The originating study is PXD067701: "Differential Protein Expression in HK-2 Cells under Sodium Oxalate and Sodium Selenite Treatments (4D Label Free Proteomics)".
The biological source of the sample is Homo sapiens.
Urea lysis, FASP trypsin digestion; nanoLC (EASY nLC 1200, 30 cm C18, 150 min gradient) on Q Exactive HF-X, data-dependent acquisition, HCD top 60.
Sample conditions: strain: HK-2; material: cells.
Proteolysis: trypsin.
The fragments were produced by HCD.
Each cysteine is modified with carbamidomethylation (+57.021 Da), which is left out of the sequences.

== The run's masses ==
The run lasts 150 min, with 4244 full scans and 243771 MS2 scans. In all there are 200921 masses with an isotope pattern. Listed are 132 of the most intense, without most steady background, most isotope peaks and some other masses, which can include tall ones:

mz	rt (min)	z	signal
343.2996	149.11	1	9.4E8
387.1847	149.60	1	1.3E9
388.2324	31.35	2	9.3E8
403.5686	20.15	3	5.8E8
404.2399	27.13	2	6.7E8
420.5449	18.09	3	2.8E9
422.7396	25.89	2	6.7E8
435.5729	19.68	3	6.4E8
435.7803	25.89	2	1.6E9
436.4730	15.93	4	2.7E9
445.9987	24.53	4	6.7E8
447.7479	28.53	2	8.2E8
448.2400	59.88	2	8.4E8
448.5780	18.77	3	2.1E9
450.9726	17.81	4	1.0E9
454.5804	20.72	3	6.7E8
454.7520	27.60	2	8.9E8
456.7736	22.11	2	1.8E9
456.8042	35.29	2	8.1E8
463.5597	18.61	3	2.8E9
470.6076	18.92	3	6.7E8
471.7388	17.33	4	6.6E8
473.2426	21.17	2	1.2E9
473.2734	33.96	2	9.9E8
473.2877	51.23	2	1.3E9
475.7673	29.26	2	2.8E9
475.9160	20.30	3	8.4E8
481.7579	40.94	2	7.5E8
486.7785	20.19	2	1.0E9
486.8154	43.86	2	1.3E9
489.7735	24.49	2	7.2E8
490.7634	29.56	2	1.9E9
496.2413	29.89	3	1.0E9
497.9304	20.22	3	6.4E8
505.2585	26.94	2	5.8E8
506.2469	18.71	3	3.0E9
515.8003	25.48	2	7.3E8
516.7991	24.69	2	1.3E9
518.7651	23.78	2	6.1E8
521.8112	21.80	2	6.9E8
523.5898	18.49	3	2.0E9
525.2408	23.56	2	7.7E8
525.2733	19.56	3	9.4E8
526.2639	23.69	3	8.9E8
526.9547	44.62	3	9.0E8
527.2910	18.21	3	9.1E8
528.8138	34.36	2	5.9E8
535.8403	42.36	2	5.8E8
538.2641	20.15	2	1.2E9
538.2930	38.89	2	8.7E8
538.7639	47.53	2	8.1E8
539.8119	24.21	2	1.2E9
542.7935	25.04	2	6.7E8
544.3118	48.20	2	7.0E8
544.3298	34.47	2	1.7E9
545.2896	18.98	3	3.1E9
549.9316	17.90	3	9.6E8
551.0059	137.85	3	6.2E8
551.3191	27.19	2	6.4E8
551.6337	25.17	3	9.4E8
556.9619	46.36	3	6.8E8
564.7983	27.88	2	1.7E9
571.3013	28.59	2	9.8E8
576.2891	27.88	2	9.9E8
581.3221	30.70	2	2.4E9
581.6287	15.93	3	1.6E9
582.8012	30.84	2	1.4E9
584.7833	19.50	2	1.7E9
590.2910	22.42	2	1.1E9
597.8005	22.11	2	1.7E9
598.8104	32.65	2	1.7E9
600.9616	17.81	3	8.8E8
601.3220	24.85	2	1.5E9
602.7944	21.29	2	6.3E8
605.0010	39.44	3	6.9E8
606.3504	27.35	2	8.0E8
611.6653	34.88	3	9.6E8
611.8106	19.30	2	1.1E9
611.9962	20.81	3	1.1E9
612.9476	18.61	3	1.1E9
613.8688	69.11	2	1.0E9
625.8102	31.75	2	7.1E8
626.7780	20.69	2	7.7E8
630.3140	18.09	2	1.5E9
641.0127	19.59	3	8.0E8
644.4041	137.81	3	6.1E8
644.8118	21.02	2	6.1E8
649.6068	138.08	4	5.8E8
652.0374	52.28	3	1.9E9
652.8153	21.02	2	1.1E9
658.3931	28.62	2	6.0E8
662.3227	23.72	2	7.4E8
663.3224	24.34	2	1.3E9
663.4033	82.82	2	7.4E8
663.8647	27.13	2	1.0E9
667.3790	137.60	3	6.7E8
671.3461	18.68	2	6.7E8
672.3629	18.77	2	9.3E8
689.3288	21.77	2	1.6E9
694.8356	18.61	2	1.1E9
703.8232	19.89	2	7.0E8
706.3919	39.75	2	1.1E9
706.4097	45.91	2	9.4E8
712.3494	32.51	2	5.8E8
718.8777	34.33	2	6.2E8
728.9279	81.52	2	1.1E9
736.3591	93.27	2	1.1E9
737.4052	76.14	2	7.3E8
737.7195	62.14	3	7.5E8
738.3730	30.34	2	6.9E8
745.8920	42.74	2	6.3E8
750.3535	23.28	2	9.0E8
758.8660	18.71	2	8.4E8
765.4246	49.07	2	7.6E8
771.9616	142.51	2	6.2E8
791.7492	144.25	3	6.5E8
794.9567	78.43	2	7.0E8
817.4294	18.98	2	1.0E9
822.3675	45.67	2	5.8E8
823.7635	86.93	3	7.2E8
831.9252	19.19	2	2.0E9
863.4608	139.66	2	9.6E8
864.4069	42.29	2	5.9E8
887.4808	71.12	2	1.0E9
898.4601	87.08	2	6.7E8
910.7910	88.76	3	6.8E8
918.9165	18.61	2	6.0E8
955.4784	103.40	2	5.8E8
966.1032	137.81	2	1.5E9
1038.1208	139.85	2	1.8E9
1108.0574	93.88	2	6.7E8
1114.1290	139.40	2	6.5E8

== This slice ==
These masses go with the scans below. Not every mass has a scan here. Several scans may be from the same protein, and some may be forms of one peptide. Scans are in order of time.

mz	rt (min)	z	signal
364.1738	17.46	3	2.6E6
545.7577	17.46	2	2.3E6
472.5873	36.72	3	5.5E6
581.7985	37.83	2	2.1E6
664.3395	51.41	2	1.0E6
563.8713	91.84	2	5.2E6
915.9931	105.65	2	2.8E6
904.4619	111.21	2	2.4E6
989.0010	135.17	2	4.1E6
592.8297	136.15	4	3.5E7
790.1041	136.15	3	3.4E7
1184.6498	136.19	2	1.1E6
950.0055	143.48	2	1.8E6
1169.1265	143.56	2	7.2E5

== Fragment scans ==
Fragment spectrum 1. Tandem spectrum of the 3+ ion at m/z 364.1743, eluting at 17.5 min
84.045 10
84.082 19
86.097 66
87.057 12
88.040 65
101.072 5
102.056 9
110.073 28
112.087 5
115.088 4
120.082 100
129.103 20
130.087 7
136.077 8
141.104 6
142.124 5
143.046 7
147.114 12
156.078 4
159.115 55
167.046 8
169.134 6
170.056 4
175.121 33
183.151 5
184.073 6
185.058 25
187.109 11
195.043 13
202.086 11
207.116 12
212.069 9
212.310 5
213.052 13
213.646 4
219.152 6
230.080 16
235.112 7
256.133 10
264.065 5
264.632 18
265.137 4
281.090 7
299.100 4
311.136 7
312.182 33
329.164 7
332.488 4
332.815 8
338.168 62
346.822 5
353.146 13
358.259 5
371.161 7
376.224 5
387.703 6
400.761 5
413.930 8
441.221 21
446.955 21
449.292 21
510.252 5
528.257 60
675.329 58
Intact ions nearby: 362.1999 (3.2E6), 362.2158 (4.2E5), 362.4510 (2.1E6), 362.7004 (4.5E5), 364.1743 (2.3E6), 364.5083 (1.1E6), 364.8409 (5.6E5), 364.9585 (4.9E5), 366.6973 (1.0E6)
Ranked matches: {"DNSVFSEHR": "99%"}
Protein: Clathrin heavy chain 1 (CLTC, Q00610) (or a close relative)
Explained peaks:
84.045 10 imm E-H2O
84.082 19 ?
86.097 66 ?
87.057 12 imm N
88.040 65 a1
101.072 5 ?
102.056 9 imm E
110.073 28 imm H
112.087 5 imm R-NH3
115.088 4 ?
120.082 100 imm F
129.103 20 ?
130.087 7 ?
136.077 8 ?
141.104 6 ?
142.124 5 ?
143.046 7 ?
147.114 12 ?
156.078 4 ?
159.115 55 int SV-CO
167.046 8 ?
169.134 6 ?
170.056 4 ?
175.121 33 y1
183.151 5 ?
184.073 6 ?
185.058 25 ?
187.109 11 int SV
195.043 13 ?
202.086 11 a2
207.116 12 int FS-CO
212.069 9 b2-H2O
212.310 5 ?
213.052 13 b2-NH3
213.646 4 ?
219.152 6 ?
230.080 16 b2
235.112 7 int FS
256.133 10 ?
264.065 5 ?
264.632 18 y4^2
265.137 4 ?
281.090 7 ?
299.100 4 b3-H2O
311.136 7 ?
312.182 33 y2
329.164 7 y5-H2O^2
332.488 4 ?
332.815 8 ?
338.168 62 y5^2
346.822 5 ?
353.146 13 ?
358.259 5 ?
371.161 7 ?
376.224 5 ?
387.703 6 y6^2
400.761 5 ?
413.930 8 ?
441.221 21 y3
446.955 21 ?
449.292 21 ?
510.252 5 y4-H2O
528.257 60 y4
675.329 58 y5

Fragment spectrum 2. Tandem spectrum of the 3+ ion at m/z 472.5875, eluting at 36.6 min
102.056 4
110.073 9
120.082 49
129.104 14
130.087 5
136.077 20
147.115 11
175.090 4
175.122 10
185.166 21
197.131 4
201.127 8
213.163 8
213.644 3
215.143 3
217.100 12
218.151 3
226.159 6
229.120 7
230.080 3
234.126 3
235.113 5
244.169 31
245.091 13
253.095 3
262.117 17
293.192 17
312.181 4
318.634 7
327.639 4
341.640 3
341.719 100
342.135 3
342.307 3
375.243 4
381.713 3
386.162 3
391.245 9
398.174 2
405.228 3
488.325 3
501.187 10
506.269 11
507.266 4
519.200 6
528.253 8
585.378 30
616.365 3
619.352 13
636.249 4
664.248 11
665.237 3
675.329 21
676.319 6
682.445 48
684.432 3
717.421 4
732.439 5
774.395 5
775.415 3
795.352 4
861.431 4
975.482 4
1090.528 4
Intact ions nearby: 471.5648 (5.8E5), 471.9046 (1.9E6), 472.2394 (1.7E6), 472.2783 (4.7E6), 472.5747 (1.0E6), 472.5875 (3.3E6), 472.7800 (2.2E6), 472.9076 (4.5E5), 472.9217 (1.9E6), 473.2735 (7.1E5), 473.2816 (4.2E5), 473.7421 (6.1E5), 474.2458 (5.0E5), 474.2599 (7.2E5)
Against scan 1, the neutral mass is about 325.24 Da heavier. The peaks in common include scan 1's y1, y2, y4 and y5.
Ranked matches: {"IVLDNSVFSEHR": "99%"}
Protein: Clathrin heavy chain 1 (CLTC, Q00610) (or a close relative)
Explained peaks:
102.056 4 imm E
110.073 9 imm H
120.082 49 imm F
129.104 14 ?
130.087 5 ?
136.077 20 ?
147.115 11 ?
175.090 4 ?
175.122 10 y1
185.166 21 a2
197.131 4 ?
201.127 8 ?
213.163 8 b2
213.644 3 ?
215.143 3 ?
217.100 12 ?
218.151 3 ?
226.159 6 ?
229.120 7 ?
230.080 3 ?
234.126 3 ?
235.113 5 ?
244.169 31 ?
245.091 13 ?
253.095 3 ?
262.117 17 ?
293.192 17 ?
312.181 4 y2
318.634 7 ?
327.639 4 ?
341.640 3 ?
341.719 100 ?
342.135 3 ?
342.307 3 ?
375.243 4 ?
381.713 3 ?
386.162 3 ?
391.245 9 ?
398.174 2 ?
405.228 3 ?
488.325 3 ?
501.187 10 ?
506.269 11 ?
507.266 4 ?
519.200 6 ?
528.253 8 y4
585.378 30 ?
616.365 3 ?
619.352 13 ?
636.249 4 ?
664.248 11 ?
665.237 3 ?
675.329 21 y5
676.319 6 ?
682.445 48 ?
684.432 3 ?
717.421 4 ?
732.439 5 ?
774.395 5 y6
775.415 3 ?
795.352 4 ?
861.431 4 y7
975.482 4 y8
1090.528 4 ?

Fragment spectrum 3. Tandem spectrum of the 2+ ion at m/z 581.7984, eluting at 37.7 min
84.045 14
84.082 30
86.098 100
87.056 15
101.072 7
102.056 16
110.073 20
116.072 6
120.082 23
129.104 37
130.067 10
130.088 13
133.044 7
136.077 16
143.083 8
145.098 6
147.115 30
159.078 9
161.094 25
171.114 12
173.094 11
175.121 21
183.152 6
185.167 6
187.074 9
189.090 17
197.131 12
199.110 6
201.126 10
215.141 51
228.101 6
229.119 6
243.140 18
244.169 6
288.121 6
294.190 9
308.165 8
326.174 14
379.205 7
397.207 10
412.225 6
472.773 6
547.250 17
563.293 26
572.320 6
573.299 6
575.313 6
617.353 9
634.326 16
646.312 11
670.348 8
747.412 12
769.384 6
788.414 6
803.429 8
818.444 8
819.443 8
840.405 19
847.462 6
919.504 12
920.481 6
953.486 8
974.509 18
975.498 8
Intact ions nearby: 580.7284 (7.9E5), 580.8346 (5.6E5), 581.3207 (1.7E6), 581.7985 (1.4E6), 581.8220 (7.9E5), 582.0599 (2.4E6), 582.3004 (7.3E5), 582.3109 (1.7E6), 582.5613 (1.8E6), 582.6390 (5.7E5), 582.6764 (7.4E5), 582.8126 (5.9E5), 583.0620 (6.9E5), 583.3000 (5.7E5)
Ranked matches: {"TSGNWEELVK": "75%"}
Protein: Clathrin heavy chain 1 (CLTC, Q00610), if the peptide is right
Explained peaks:
84.045 14 imm E-H2O
84.082 30 imm K-NH3
86.098 100 imm L/I
87.056 15 imm N
101.072 7 ?
102.056 16 imm E
110.073 20 ?
116.072 6 ?
120.082 23 ?
129.104 37 y1-H2O
130.067 10 ?
130.088 13 y1-NH3
133.044 7 ?
136.077 16 ?
143.083 8 ?
145.098 6 ?
147.115 30 y1
159.078 9 ?
161.094 25 a2
171.114 12 ?
173.094 11 ?
175.121 21 ?
183.152 6 ?
185.167 6 ?
187.074 9 ?
189.090 17 b2
197.131 12 ?
199.110 6 ?
201.126 10 ?
215.141 51 ?
228.101 6 b3-H2O
229.119 6 ?
243.140 18 ?
244.169 6 ?
288.121 6 ?
294.190 9 ?
308.165 8 ?
326.174 14 ?
379.205 7 ?
397.207 10 ?
412.225 6 ?
472.773 6 ?
547.250 17 ?
563.293 26 ?
572.320 6 ?
573.299 6 ?
575.313 6 ?
617.353 9 y5
634.326 16 ?
646.312 11 ?
670.348 8 ?
747.412 12 ?
769.384 6 ?
788.414 6 ?
803.429 8 y6
818.444 8 ?
819.443 8 ?
840.405 19 ?
847.462 6 ?
919.504 12 ?
920.481 6 ?
953.486 8 ?
974.509 18 y8
975.498 8 ?

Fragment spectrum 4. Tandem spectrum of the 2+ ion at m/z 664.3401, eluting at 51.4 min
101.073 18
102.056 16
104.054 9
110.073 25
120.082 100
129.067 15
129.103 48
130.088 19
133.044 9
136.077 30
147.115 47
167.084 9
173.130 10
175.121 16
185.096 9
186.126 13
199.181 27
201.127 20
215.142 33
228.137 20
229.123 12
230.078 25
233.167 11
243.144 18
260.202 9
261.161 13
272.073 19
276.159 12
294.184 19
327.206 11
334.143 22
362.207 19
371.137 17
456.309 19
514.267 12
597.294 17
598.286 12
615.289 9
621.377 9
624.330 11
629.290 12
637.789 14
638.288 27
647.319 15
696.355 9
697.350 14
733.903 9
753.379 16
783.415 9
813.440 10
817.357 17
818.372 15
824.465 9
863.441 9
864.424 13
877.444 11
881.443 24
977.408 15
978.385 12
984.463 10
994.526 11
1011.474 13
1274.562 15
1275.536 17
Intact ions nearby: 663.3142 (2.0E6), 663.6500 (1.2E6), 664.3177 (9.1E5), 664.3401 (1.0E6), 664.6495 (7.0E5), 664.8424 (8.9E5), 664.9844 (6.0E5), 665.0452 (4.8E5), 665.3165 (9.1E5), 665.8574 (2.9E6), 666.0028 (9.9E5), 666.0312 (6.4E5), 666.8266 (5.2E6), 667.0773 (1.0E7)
Ranked matches: {"ADFLQEYVTNK": "99%"}
Protein: A-kinase anchor protein 8-like (AKAP8L, Q9ULX6)
Explained peaks:
101.073 18 imm Q
102.056 16 imm E
104.054 9 ?
110.073 25 ?
120.082 100 imm F
129.067 15 ?
129.103 48 y1-H2O
130.088 19 y1-NH3
133.044 9 ?
136.077 30 imm Y
147.115 47 y1
167.084 9 ?
173.130 10 ?
175.121 16 ?
185.096 9 ?
186.126 13 ?
199.181 27 ?
201.127 20 ?
215.142 33 ?
228.137 20 ?
229.123 12 ?
230.078 25 ?
233.167 11 ?
243.144 18 ?
260.202 9 ?
261.161 13 y2
272.073 19 ?
276.159 12 ?
294.184 19 ?
327.206 11 ?
334.143 22 b3
362.207 19 y3
371.137 17 ?
456.309 19 ?
514.267 12 ?
597.294 17 ?
598.286 12 ?
615.289 9 ?
621.377 9 ?
624.330 11 y5
629.290 12 ?
637.789 14 ?
638.288 27 ?
647.319 15 ?
696.355 9 ?
697.350 14 ?
733.903 9 ?
753.379 16 y6
783.415 9 ?
813.440 10 ?
817.357 17 ?
818.372 15 ?
824.465 9 ?
863.441 9 y7-H2O
864.424 13 y7-NH3
877.444 11 ?
881.443 24 y7
977.408 15 ?
978.385 12 ?
984.463 10 ?
994.526 11 y8
1011.474 13 ?
1274.562 15 ?
1275.536 17 ?

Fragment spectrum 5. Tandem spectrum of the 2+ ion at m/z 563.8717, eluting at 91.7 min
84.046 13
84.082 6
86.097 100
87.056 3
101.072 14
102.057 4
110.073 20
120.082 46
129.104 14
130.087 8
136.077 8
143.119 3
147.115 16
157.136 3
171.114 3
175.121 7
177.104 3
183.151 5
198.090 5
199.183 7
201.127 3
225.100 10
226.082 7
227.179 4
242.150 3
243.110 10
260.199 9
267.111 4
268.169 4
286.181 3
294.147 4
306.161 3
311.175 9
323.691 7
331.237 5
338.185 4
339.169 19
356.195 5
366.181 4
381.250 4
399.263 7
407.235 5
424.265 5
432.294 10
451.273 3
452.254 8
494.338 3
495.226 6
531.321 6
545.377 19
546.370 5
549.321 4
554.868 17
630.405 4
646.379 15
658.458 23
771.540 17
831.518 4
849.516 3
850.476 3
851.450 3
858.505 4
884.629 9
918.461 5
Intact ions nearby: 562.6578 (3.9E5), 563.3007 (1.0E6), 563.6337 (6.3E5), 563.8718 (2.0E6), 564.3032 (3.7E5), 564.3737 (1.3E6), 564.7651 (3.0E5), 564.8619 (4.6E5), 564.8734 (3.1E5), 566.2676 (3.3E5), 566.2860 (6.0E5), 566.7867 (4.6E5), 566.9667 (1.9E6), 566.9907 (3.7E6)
Ranked matches: {"QNLLILTAIK": "99%"}
Protein: Clathrin heavy chain 1 (CLTC, Q00610) (or a close relative)
Explained peaks:
84.046 13 imm Q-NH3
84.082 6 imm K-NH3
86.097 100 imm L/I
87.056 3 imm N
101.072 14 a1
102.057 4 ?
110.073 20 ?
120.082 46 ?
129.104 14 y1-H2O
130.087 8 y1-NH3
136.077 8 ?
143.119 3 ?
147.115 16 y1
157.136 3 ?
171.114 3 ?
175.121 7 ?
177.104 3 ?
183.151 5 ?
198.090 5 ?
199.183 7 int LL-CO
201.127 3 ?
225.100 10 b2-H2O
226.082 7 b2-NH3
227.179 4 int LL
242.150 3 ?
243.110 10 b2
260.199 9 y2
267.111 4 ?
268.169 4 int LTA-H2O
286.181 3 int LTA
294.147 4 ?
306.161 3 ?
311.175 9 ?
323.691 7 ?
331.237 5 y3
338.185 4 b3-H2O
339.169 19 b3-NH3
356.195 5 b3
366.181 4 ?
381.250 4 ?
399.263 7 int ILTA
407.235 5 ?
424.265 5 ?
432.294 10 y4
451.273 3 b4-H2O
452.254 8 b4-NH3
494.338 3 ?
495.226 6 ?
531.321 6 ?
545.377 19 y5
546.370 5 ?
549.321 4 ?
554.868 17 prec-H2O^2
630.405 4 ?
646.379 15 ?
658.458 23 y6
771.540 17 y7
831.518 4 ?
849.516 3 b8-H2O
850.476 3 ?
851.450 3 ?
858.505 4 ?
884.629 9 y8
918.461 5 ?

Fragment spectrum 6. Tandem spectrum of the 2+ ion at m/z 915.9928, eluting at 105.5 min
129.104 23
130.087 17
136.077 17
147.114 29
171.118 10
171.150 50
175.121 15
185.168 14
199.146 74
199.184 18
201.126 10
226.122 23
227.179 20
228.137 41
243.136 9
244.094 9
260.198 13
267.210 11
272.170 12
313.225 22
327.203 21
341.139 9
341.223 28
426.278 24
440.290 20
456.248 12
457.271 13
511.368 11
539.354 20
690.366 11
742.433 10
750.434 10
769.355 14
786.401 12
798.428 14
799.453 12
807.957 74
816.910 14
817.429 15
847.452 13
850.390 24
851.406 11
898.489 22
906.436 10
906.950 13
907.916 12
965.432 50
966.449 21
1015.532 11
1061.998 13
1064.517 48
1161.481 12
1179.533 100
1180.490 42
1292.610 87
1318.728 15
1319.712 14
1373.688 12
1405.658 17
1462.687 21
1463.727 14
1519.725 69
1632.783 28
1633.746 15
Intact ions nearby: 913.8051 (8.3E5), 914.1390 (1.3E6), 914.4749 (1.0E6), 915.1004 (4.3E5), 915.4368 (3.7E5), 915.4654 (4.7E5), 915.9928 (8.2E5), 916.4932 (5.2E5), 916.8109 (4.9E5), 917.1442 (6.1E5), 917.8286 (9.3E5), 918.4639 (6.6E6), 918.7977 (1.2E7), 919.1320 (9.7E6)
Ranked matches: {"VVIGGLLDVDCSEDVIK": "99%"}
Protein: Clathrin heavy chain 1 (CLTC, Q00610)
Explained peaks:
129.104 23 y1-H2O
130.087 17 y1-NH3
136.077 17 ?
147.114 29 y1
171.118 10 ?
171.150 50 a2
175.121 15 ?
185.168 14 ?
199.146 74 b2
199.184 18 ?
201.126 10 ?
226.122 23 ?
227.179 20 ?
228.137 41 ?
243.136 9 ?
244.094 9 ?
260.198 13 y2
267.210 11 ?
272.170 12 ?
313.225 22 ?
327.203 21 int VIGG
341.139 9 ?
341.223 28 ?
426.278 24 b5
440.290 20 ?
456.248 12 ?
457.271 13 y4-NH3
511.368 11 ?
539.354 20 b6
690.366 11 y6
742.433 10 ?
750.434 10 ?
769.355 14 ?
786.401 12 ?
798.428 14 ?
799.453 12 ?
807.957 74 ?
816.910 14 y15^2
817.429 15 ?
847.452 13 ?
850.390 24 y7
851.406 11 ?
898.489 22 ?
906.436 10 ?
906.950 13 ?
907.916 12 ?
965.432 50 y8
966.449 21 ?
1015.532 11 ?
1061.998 13 ?
1064.517 48 ?
1161.481 12 ?
1179.533 100 y10
1180.490 42 ?
1292.610 87 y11
1318.728 15 ?
1319.712 14 ?
1373.688 12 ?
1405.658 17 ?
1462.687 21 y13
1463.727 14 ?
1519.725 69 y14
1632.783 28 y15
1633.746 15 ?

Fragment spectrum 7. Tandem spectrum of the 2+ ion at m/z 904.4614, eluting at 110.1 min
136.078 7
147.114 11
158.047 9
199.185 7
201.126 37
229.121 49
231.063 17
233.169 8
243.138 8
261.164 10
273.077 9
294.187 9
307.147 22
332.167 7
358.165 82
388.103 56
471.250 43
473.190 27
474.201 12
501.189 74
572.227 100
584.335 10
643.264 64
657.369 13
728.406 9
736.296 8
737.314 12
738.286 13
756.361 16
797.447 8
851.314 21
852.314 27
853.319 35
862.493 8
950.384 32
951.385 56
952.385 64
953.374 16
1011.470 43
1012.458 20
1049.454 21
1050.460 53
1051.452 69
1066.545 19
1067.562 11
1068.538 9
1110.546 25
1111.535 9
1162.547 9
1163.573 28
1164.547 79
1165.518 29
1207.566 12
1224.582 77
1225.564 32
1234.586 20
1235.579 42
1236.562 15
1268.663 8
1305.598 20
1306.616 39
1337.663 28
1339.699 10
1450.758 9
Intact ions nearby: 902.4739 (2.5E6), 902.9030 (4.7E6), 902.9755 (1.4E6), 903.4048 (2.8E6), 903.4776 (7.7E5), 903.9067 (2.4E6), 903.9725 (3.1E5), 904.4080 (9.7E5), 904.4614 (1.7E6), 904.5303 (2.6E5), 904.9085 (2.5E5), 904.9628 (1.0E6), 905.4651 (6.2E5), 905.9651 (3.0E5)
Ranked matches: {"DLELINVCNENSLFK": "99%"}
Protein: Clathrin heavy chain 1 (CLTC, Q00610)
Explained peaks:
136.078 7 ?
147.114 11 y1
158.047 9 ?
199.185 7 ?
201.126 37 a2
229.121 49 b2
231.063 17 ?
233.169 8 ?
243.138 8 ?
261.164 10 ?
273.077 9 ?
294.187 9 y2
307.147 22 ?
332.167 7 ?
358.165 82 b3
388.103 56 ?
471.250 43 b4
473.190 27 ?
474.201 12 ?
501.189 74 ?
572.227 100 ?
584.335 10 b5
643.264 64 ?
657.369 13 ?
728.406 9 ?
736.296 8 ?
737.314 12 ?
738.286 13 ?
756.361 16 ?
797.447 8 b7
851.314 21 ?
852.314 27 ?
853.319 35 ?
862.493 8 ?
950.384 32 ?
951.385 56 ?
952.385 64 ?
953.374 16 ?
1011.470 43 y8
1012.458 20 ?
1049.454 21 ?
1050.460 53 ?
1051.452 69 ?
1066.545 19 ?
1067.562 11 ?
1068.538 9 ?
1110.546 25 y9
1111.535 9 ?
1162.547 9 ?
1163.573 28 ?
1164.547 79 ?
1165.518 29 ?
1207.566 12 y10-NH3
1224.582 77 y10
1225.564 32 ?
1234.586 20 ?
1235.579 42 ?
1236.562 15 ?
1268.663 8 ?
1305.598 20 ?
1306.616 39 ?
1337.663 28 y11
1339.699 10 ?
1450.758 9 y12

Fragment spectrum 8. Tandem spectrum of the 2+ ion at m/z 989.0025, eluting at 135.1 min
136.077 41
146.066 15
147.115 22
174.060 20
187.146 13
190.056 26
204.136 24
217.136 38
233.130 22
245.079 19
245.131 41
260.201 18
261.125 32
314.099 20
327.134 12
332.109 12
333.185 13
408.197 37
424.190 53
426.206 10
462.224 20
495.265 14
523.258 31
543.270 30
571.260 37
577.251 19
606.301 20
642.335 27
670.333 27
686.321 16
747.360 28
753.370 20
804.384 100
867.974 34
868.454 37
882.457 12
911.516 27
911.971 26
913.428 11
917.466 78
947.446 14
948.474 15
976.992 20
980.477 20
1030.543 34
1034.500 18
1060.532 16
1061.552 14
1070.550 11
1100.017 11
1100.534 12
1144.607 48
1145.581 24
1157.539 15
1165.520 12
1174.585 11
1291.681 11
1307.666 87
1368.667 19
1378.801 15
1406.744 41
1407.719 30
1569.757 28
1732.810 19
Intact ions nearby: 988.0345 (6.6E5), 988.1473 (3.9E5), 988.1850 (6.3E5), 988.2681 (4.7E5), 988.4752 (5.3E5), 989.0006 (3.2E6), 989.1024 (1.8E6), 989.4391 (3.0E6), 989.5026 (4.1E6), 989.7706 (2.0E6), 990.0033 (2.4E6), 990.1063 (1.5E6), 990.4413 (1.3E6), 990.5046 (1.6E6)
Ranked matches: {"FPYYVYNIIGGLDEEGK": "99%"}
Protein: Proteasome subunit beta type-1 (PSMB1, P20618)
Explained peaks:
136.077 41 imm Y
146.066 15 ?
147.115 22 y1
174.060 20 ?
187.146 13 ?
190.056 26 ?
204.136 24 y2
217.136 38 a2
233.130 22 int PY-CO
245.079 19 int DE
245.131 41 b2
260.201 18 ?
261.125 32 int PY
314.099 20 ?
327.134 12 ?
332.109 12 ?
333.185 13 y3
408.197 37 b3
424.190 53 int PYY
426.206 10 int YYV
462.224 20 y4
495.265 14 ?
523.258 31 int PYYV
543.270 30 a4
571.260 37 b4
577.251 19 y5
606.301 20 ?
642.335 27 a5
670.333 27 b5
686.321 16 int PYYVY
747.360 28 y7
753.370 20 ?
804.384 100 y8
867.974 34 ?
868.454 37 ?
882.457 12 ?
911.516 27 ?
911.971 26 ?
913.428 11 ?
917.466 78 y9
947.446 14 b7
948.474 15 ?
976.992 20 ?
980.477 20 prec-NH3^2
1030.543 34 y10
1034.500 18 ?
1060.532 16 b8
1061.552 14 ?
1070.550 11 ?
1100.017 11 ?
1100.534 12 ?
1144.607 48 y11
1145.581 24 ?
1157.539 15 ?
1165.520 12 ?
1174.585 11 ?
1291.681 11 ?
1307.666 87 y12
1368.667 19 ?
1378.801 15 ?
1406.744 41 y13
1407.719 30 ?
1569.757 28 ?
1732.810 19 ?

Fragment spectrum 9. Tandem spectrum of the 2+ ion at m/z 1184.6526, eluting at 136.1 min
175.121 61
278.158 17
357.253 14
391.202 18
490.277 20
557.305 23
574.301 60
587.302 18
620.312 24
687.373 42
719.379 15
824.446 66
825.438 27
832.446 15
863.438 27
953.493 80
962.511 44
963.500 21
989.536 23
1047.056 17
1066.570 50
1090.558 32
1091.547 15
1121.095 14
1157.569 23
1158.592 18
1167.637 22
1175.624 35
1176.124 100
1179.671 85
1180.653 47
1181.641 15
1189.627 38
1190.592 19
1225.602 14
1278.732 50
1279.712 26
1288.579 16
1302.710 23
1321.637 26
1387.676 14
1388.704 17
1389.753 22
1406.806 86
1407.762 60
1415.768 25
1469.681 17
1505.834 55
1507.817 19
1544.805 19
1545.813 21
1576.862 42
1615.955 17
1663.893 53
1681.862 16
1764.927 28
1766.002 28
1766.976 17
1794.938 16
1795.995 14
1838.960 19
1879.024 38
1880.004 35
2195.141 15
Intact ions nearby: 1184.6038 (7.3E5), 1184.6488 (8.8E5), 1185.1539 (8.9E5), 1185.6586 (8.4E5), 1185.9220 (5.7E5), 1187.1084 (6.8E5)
Ranked matches: {"KFDVNTSAVQVLIEHIGNLDR": "99%"}
Protein: Clathrin heavy chain 1 (CLTC, Q00610)
Explained peaks:
175.121 61 y1
278.158 17 ?
357.253 14 ?
391.202 18 b3
490.277 20 ?
557.305 23 ?
574.301 60 y5
587.302 18 ?
620.312 24 ?
687.373 42 y6
719.379 15 ?
824.446 66 y7
825.438 27 ?
832.446 15 y15^2
863.438 27 b8
953.493 80 y8
962.511 44 b9
963.500 21 ?
989.536 23 y18^2
1047.056 17 y19^2
1066.570 50 y9
1090.558 32 b10
1091.547 15 ?
1121.095 14 ?
1157.569 23 ?
1158.592 18 ?
1167.637 22 ?
1175.624 35 prec-H2O^2
1176.124 100 prec-NH3^2
1179.671 85 y10
1180.653 47 ?
1181.641 15 ?
1189.627 38 b11
1190.592 19 ?
1225.602 14 ?
1278.732 50 y11
1279.712 26 ?
1288.579 16 ?
1302.710 23 b12
1321.637 26 ?
1387.676 14 ?
1388.704 17 ?
1389.753 22 y12-NH3
1406.806 86 ?
1407.762 60 ?
1415.768 25 b13
1469.681 17 ?
1505.834 55 y13
1507.817 19 ?
1544.805 19 b14
1545.813 21 b14 13C
1576.862 42 y14
1615.955 17 ?
1663.893 53 y15
1681.862 16 b15
1764.927 28 y16
1766.002 28 ?
1766.976 17 ?
1794.938 16 ?
1795.995 14 ?
1838.960 19 ?
1879.024 38 y17
1880.004 35 ?
2195.141 15 ?

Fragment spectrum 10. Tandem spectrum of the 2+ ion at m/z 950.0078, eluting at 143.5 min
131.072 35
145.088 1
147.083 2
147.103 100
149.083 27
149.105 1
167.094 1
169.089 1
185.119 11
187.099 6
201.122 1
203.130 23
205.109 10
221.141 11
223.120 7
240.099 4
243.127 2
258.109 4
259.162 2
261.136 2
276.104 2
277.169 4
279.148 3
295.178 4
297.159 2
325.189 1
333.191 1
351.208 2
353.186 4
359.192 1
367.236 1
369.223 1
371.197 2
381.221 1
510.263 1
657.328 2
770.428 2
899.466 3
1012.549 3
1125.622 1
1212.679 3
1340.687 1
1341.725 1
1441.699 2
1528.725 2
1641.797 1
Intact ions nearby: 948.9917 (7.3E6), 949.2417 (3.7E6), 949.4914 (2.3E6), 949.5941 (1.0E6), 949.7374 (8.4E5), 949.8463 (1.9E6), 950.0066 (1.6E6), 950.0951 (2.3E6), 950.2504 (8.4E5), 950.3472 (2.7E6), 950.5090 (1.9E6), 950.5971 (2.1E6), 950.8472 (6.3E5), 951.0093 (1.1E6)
Ranked matches: {"EQLSTQSLIELFESFK": "90%"}
Protein: Clathrin heavy chain 1 (CLTC, Q00610)
Explained peaks:
131.072 35 ?
145.088 1 ?
147.083 2 ?
147.103 100 ?
149.083 27 ?
149.105 1 ?
167.094 1 ?
169.089 1 ?
185.119 11 ?
187.099 6 ?
201.122 1 ?
203.130 23 ?
205.109 10 ?
221.141 11 ?
223.120 7 ?
240.099 4 b2-H2O
243.127 2 ?
258.109 4 b2
259.162 2 ?
261.136 2 ?
276.104 2 ?
277.169 4 ?
279.148 3 ?
295.178 4 ?
297.159 2 ?
325.189 1 ?
333.191 1 ?
351.208 2 ?
353.186 4 b3-H2O
359.192 1 ?
367.236 1 ?
369.223 1 ?
371.197 2 b3
381.221 1 y3
510.263 1 y4
657.328 2 y5
770.428 2 y6
899.466 3 y7
1012.549 3 y8
1125.622 1 y9
1212.679 3 y10
1340.687 1 y11
1341.725 1 ?
1441.699 2 ?
1528.725 2 ?
1641.797 1 ?

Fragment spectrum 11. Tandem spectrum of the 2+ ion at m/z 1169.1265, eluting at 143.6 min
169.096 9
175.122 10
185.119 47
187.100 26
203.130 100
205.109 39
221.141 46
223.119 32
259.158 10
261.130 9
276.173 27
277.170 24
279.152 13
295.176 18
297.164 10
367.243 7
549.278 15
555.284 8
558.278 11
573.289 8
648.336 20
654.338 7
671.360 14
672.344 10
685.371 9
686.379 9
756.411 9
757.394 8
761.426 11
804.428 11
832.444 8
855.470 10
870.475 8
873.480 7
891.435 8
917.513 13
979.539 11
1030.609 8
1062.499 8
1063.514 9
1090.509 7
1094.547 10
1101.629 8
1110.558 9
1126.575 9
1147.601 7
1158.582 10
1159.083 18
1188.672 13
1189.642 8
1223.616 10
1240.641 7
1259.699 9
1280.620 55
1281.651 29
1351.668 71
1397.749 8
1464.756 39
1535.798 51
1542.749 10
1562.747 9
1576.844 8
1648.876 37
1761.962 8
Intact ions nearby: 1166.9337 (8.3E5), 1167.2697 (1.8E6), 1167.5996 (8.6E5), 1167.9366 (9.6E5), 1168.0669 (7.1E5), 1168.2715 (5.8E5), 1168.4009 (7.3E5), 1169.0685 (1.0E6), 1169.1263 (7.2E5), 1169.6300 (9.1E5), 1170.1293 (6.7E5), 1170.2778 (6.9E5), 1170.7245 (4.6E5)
Ranked matches: {"VFNGGTILAIAGEDFAIVASDTR": "99%"}
Protein: Proteasome subunit beta type-1 (PSMB1, P20618)
Explained peaks:
169.096 9 ?
175.122 10 y1
185.119 47 ?
187.100 26 ?
203.130 100 ?
205.109 39 ?
221.141 46 ?
223.119 32 ?
259.158 10 ?
261.130 9 ?
276.173 27 y2
277.170 24 ?
279.152 13 ?
295.176 18 ?
297.164 10 ?
367.243 7 ?
549.278 15 y5
555.284 8 ?
558.278 11 b6-H2O
573.289 8 ?
648.336 20 y6
654.338 7 ?
671.360 14 b7-H2O
672.344 10 b7-NH3
685.371 9 ?
686.379 9 ?
756.411 9 ?
757.394 8 ?
761.426 11 y7
804.428 11 ?
832.444 8 y8
855.470 10 b9-H2O
870.475 8 ?
873.480 7 b9
891.435 8 ?
917.513 13 ?
979.539 11 y9
1030.609 8 ?
1062.499 8 ?
1063.514 9 ?
1090.509 7 ?
1094.547 10 y10
1101.629 8 ?
1110.558 9 y22-H2O^2
1126.575 9 ?
1147.601 7 ?
1158.582 10 ?
1159.083 18 ?
1188.672 13 ?
1189.642 8 ?
1223.616 10 y11
1240.641 7 ?
1259.699 9 ?
1280.620 55 y12
1281.651 29 ?
1351.668 71 y13
1397.749 8 ?
1464.756 39 y14
1535.798 51 y15
1542.749 10 ?
1562.747 9 ?
1576.844 8 b16
1648.876 37 y16
1761.962 8 y17

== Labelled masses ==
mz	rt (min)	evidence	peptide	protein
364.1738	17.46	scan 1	DNSVFSEHR	CLTC (or a close relative)
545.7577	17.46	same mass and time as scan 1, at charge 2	DNSVFSEHR	CLTC (or a close relative)
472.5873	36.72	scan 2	IVLDNSVFSEHR	CLTC (or a close relative)
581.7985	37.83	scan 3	TSGNWEELVK (uncertain)	CLTC, if the peptide is right
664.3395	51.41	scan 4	ADFLQEYVTNK	AKAP8L
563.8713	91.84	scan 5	QNLLILTAIK	CLTC (or a close relative)
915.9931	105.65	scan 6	VVIGGLLDVDCSEDVIK	CLTC
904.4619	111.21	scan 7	DLELINVCNENSLFK	CLTC
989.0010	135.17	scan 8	FPYYVYNIIGGLDEEGK	PSMB1
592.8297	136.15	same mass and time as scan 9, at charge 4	KFDVNTSAVQVLIEHIGNLDR	CLTC
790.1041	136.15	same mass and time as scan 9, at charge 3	KFDVNTSAVQVLIEHIGNLDR	CLTC
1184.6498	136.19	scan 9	KFDVNTSAVQVLIEHIGNLDR	CLTC
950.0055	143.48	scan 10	EQLSTQSLIELFESFK	CLTC
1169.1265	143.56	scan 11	VFNGGTILAIAGEDFAIVASDTR	PSMB1

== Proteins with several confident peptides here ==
- Scans 1, 2, 5, 6, 7, 9 and 10: 7 peptides of Clathrin heavy chain 1 (CLTC, Q00610). These scans cover residues 691-706, 814-830, 927-941, 1011-1022, 1025-1034 and 1074-1094 of its 1675 residues. 3 of the peptides could also come from a close relative. Scan 3 may belong here too.
- Scans 8 and 11: 2 peptides of Proteasome subunit beta type-1 (PSMB1, P20618). These scans cover residues 34-56 and 130-146 of its 241 residues.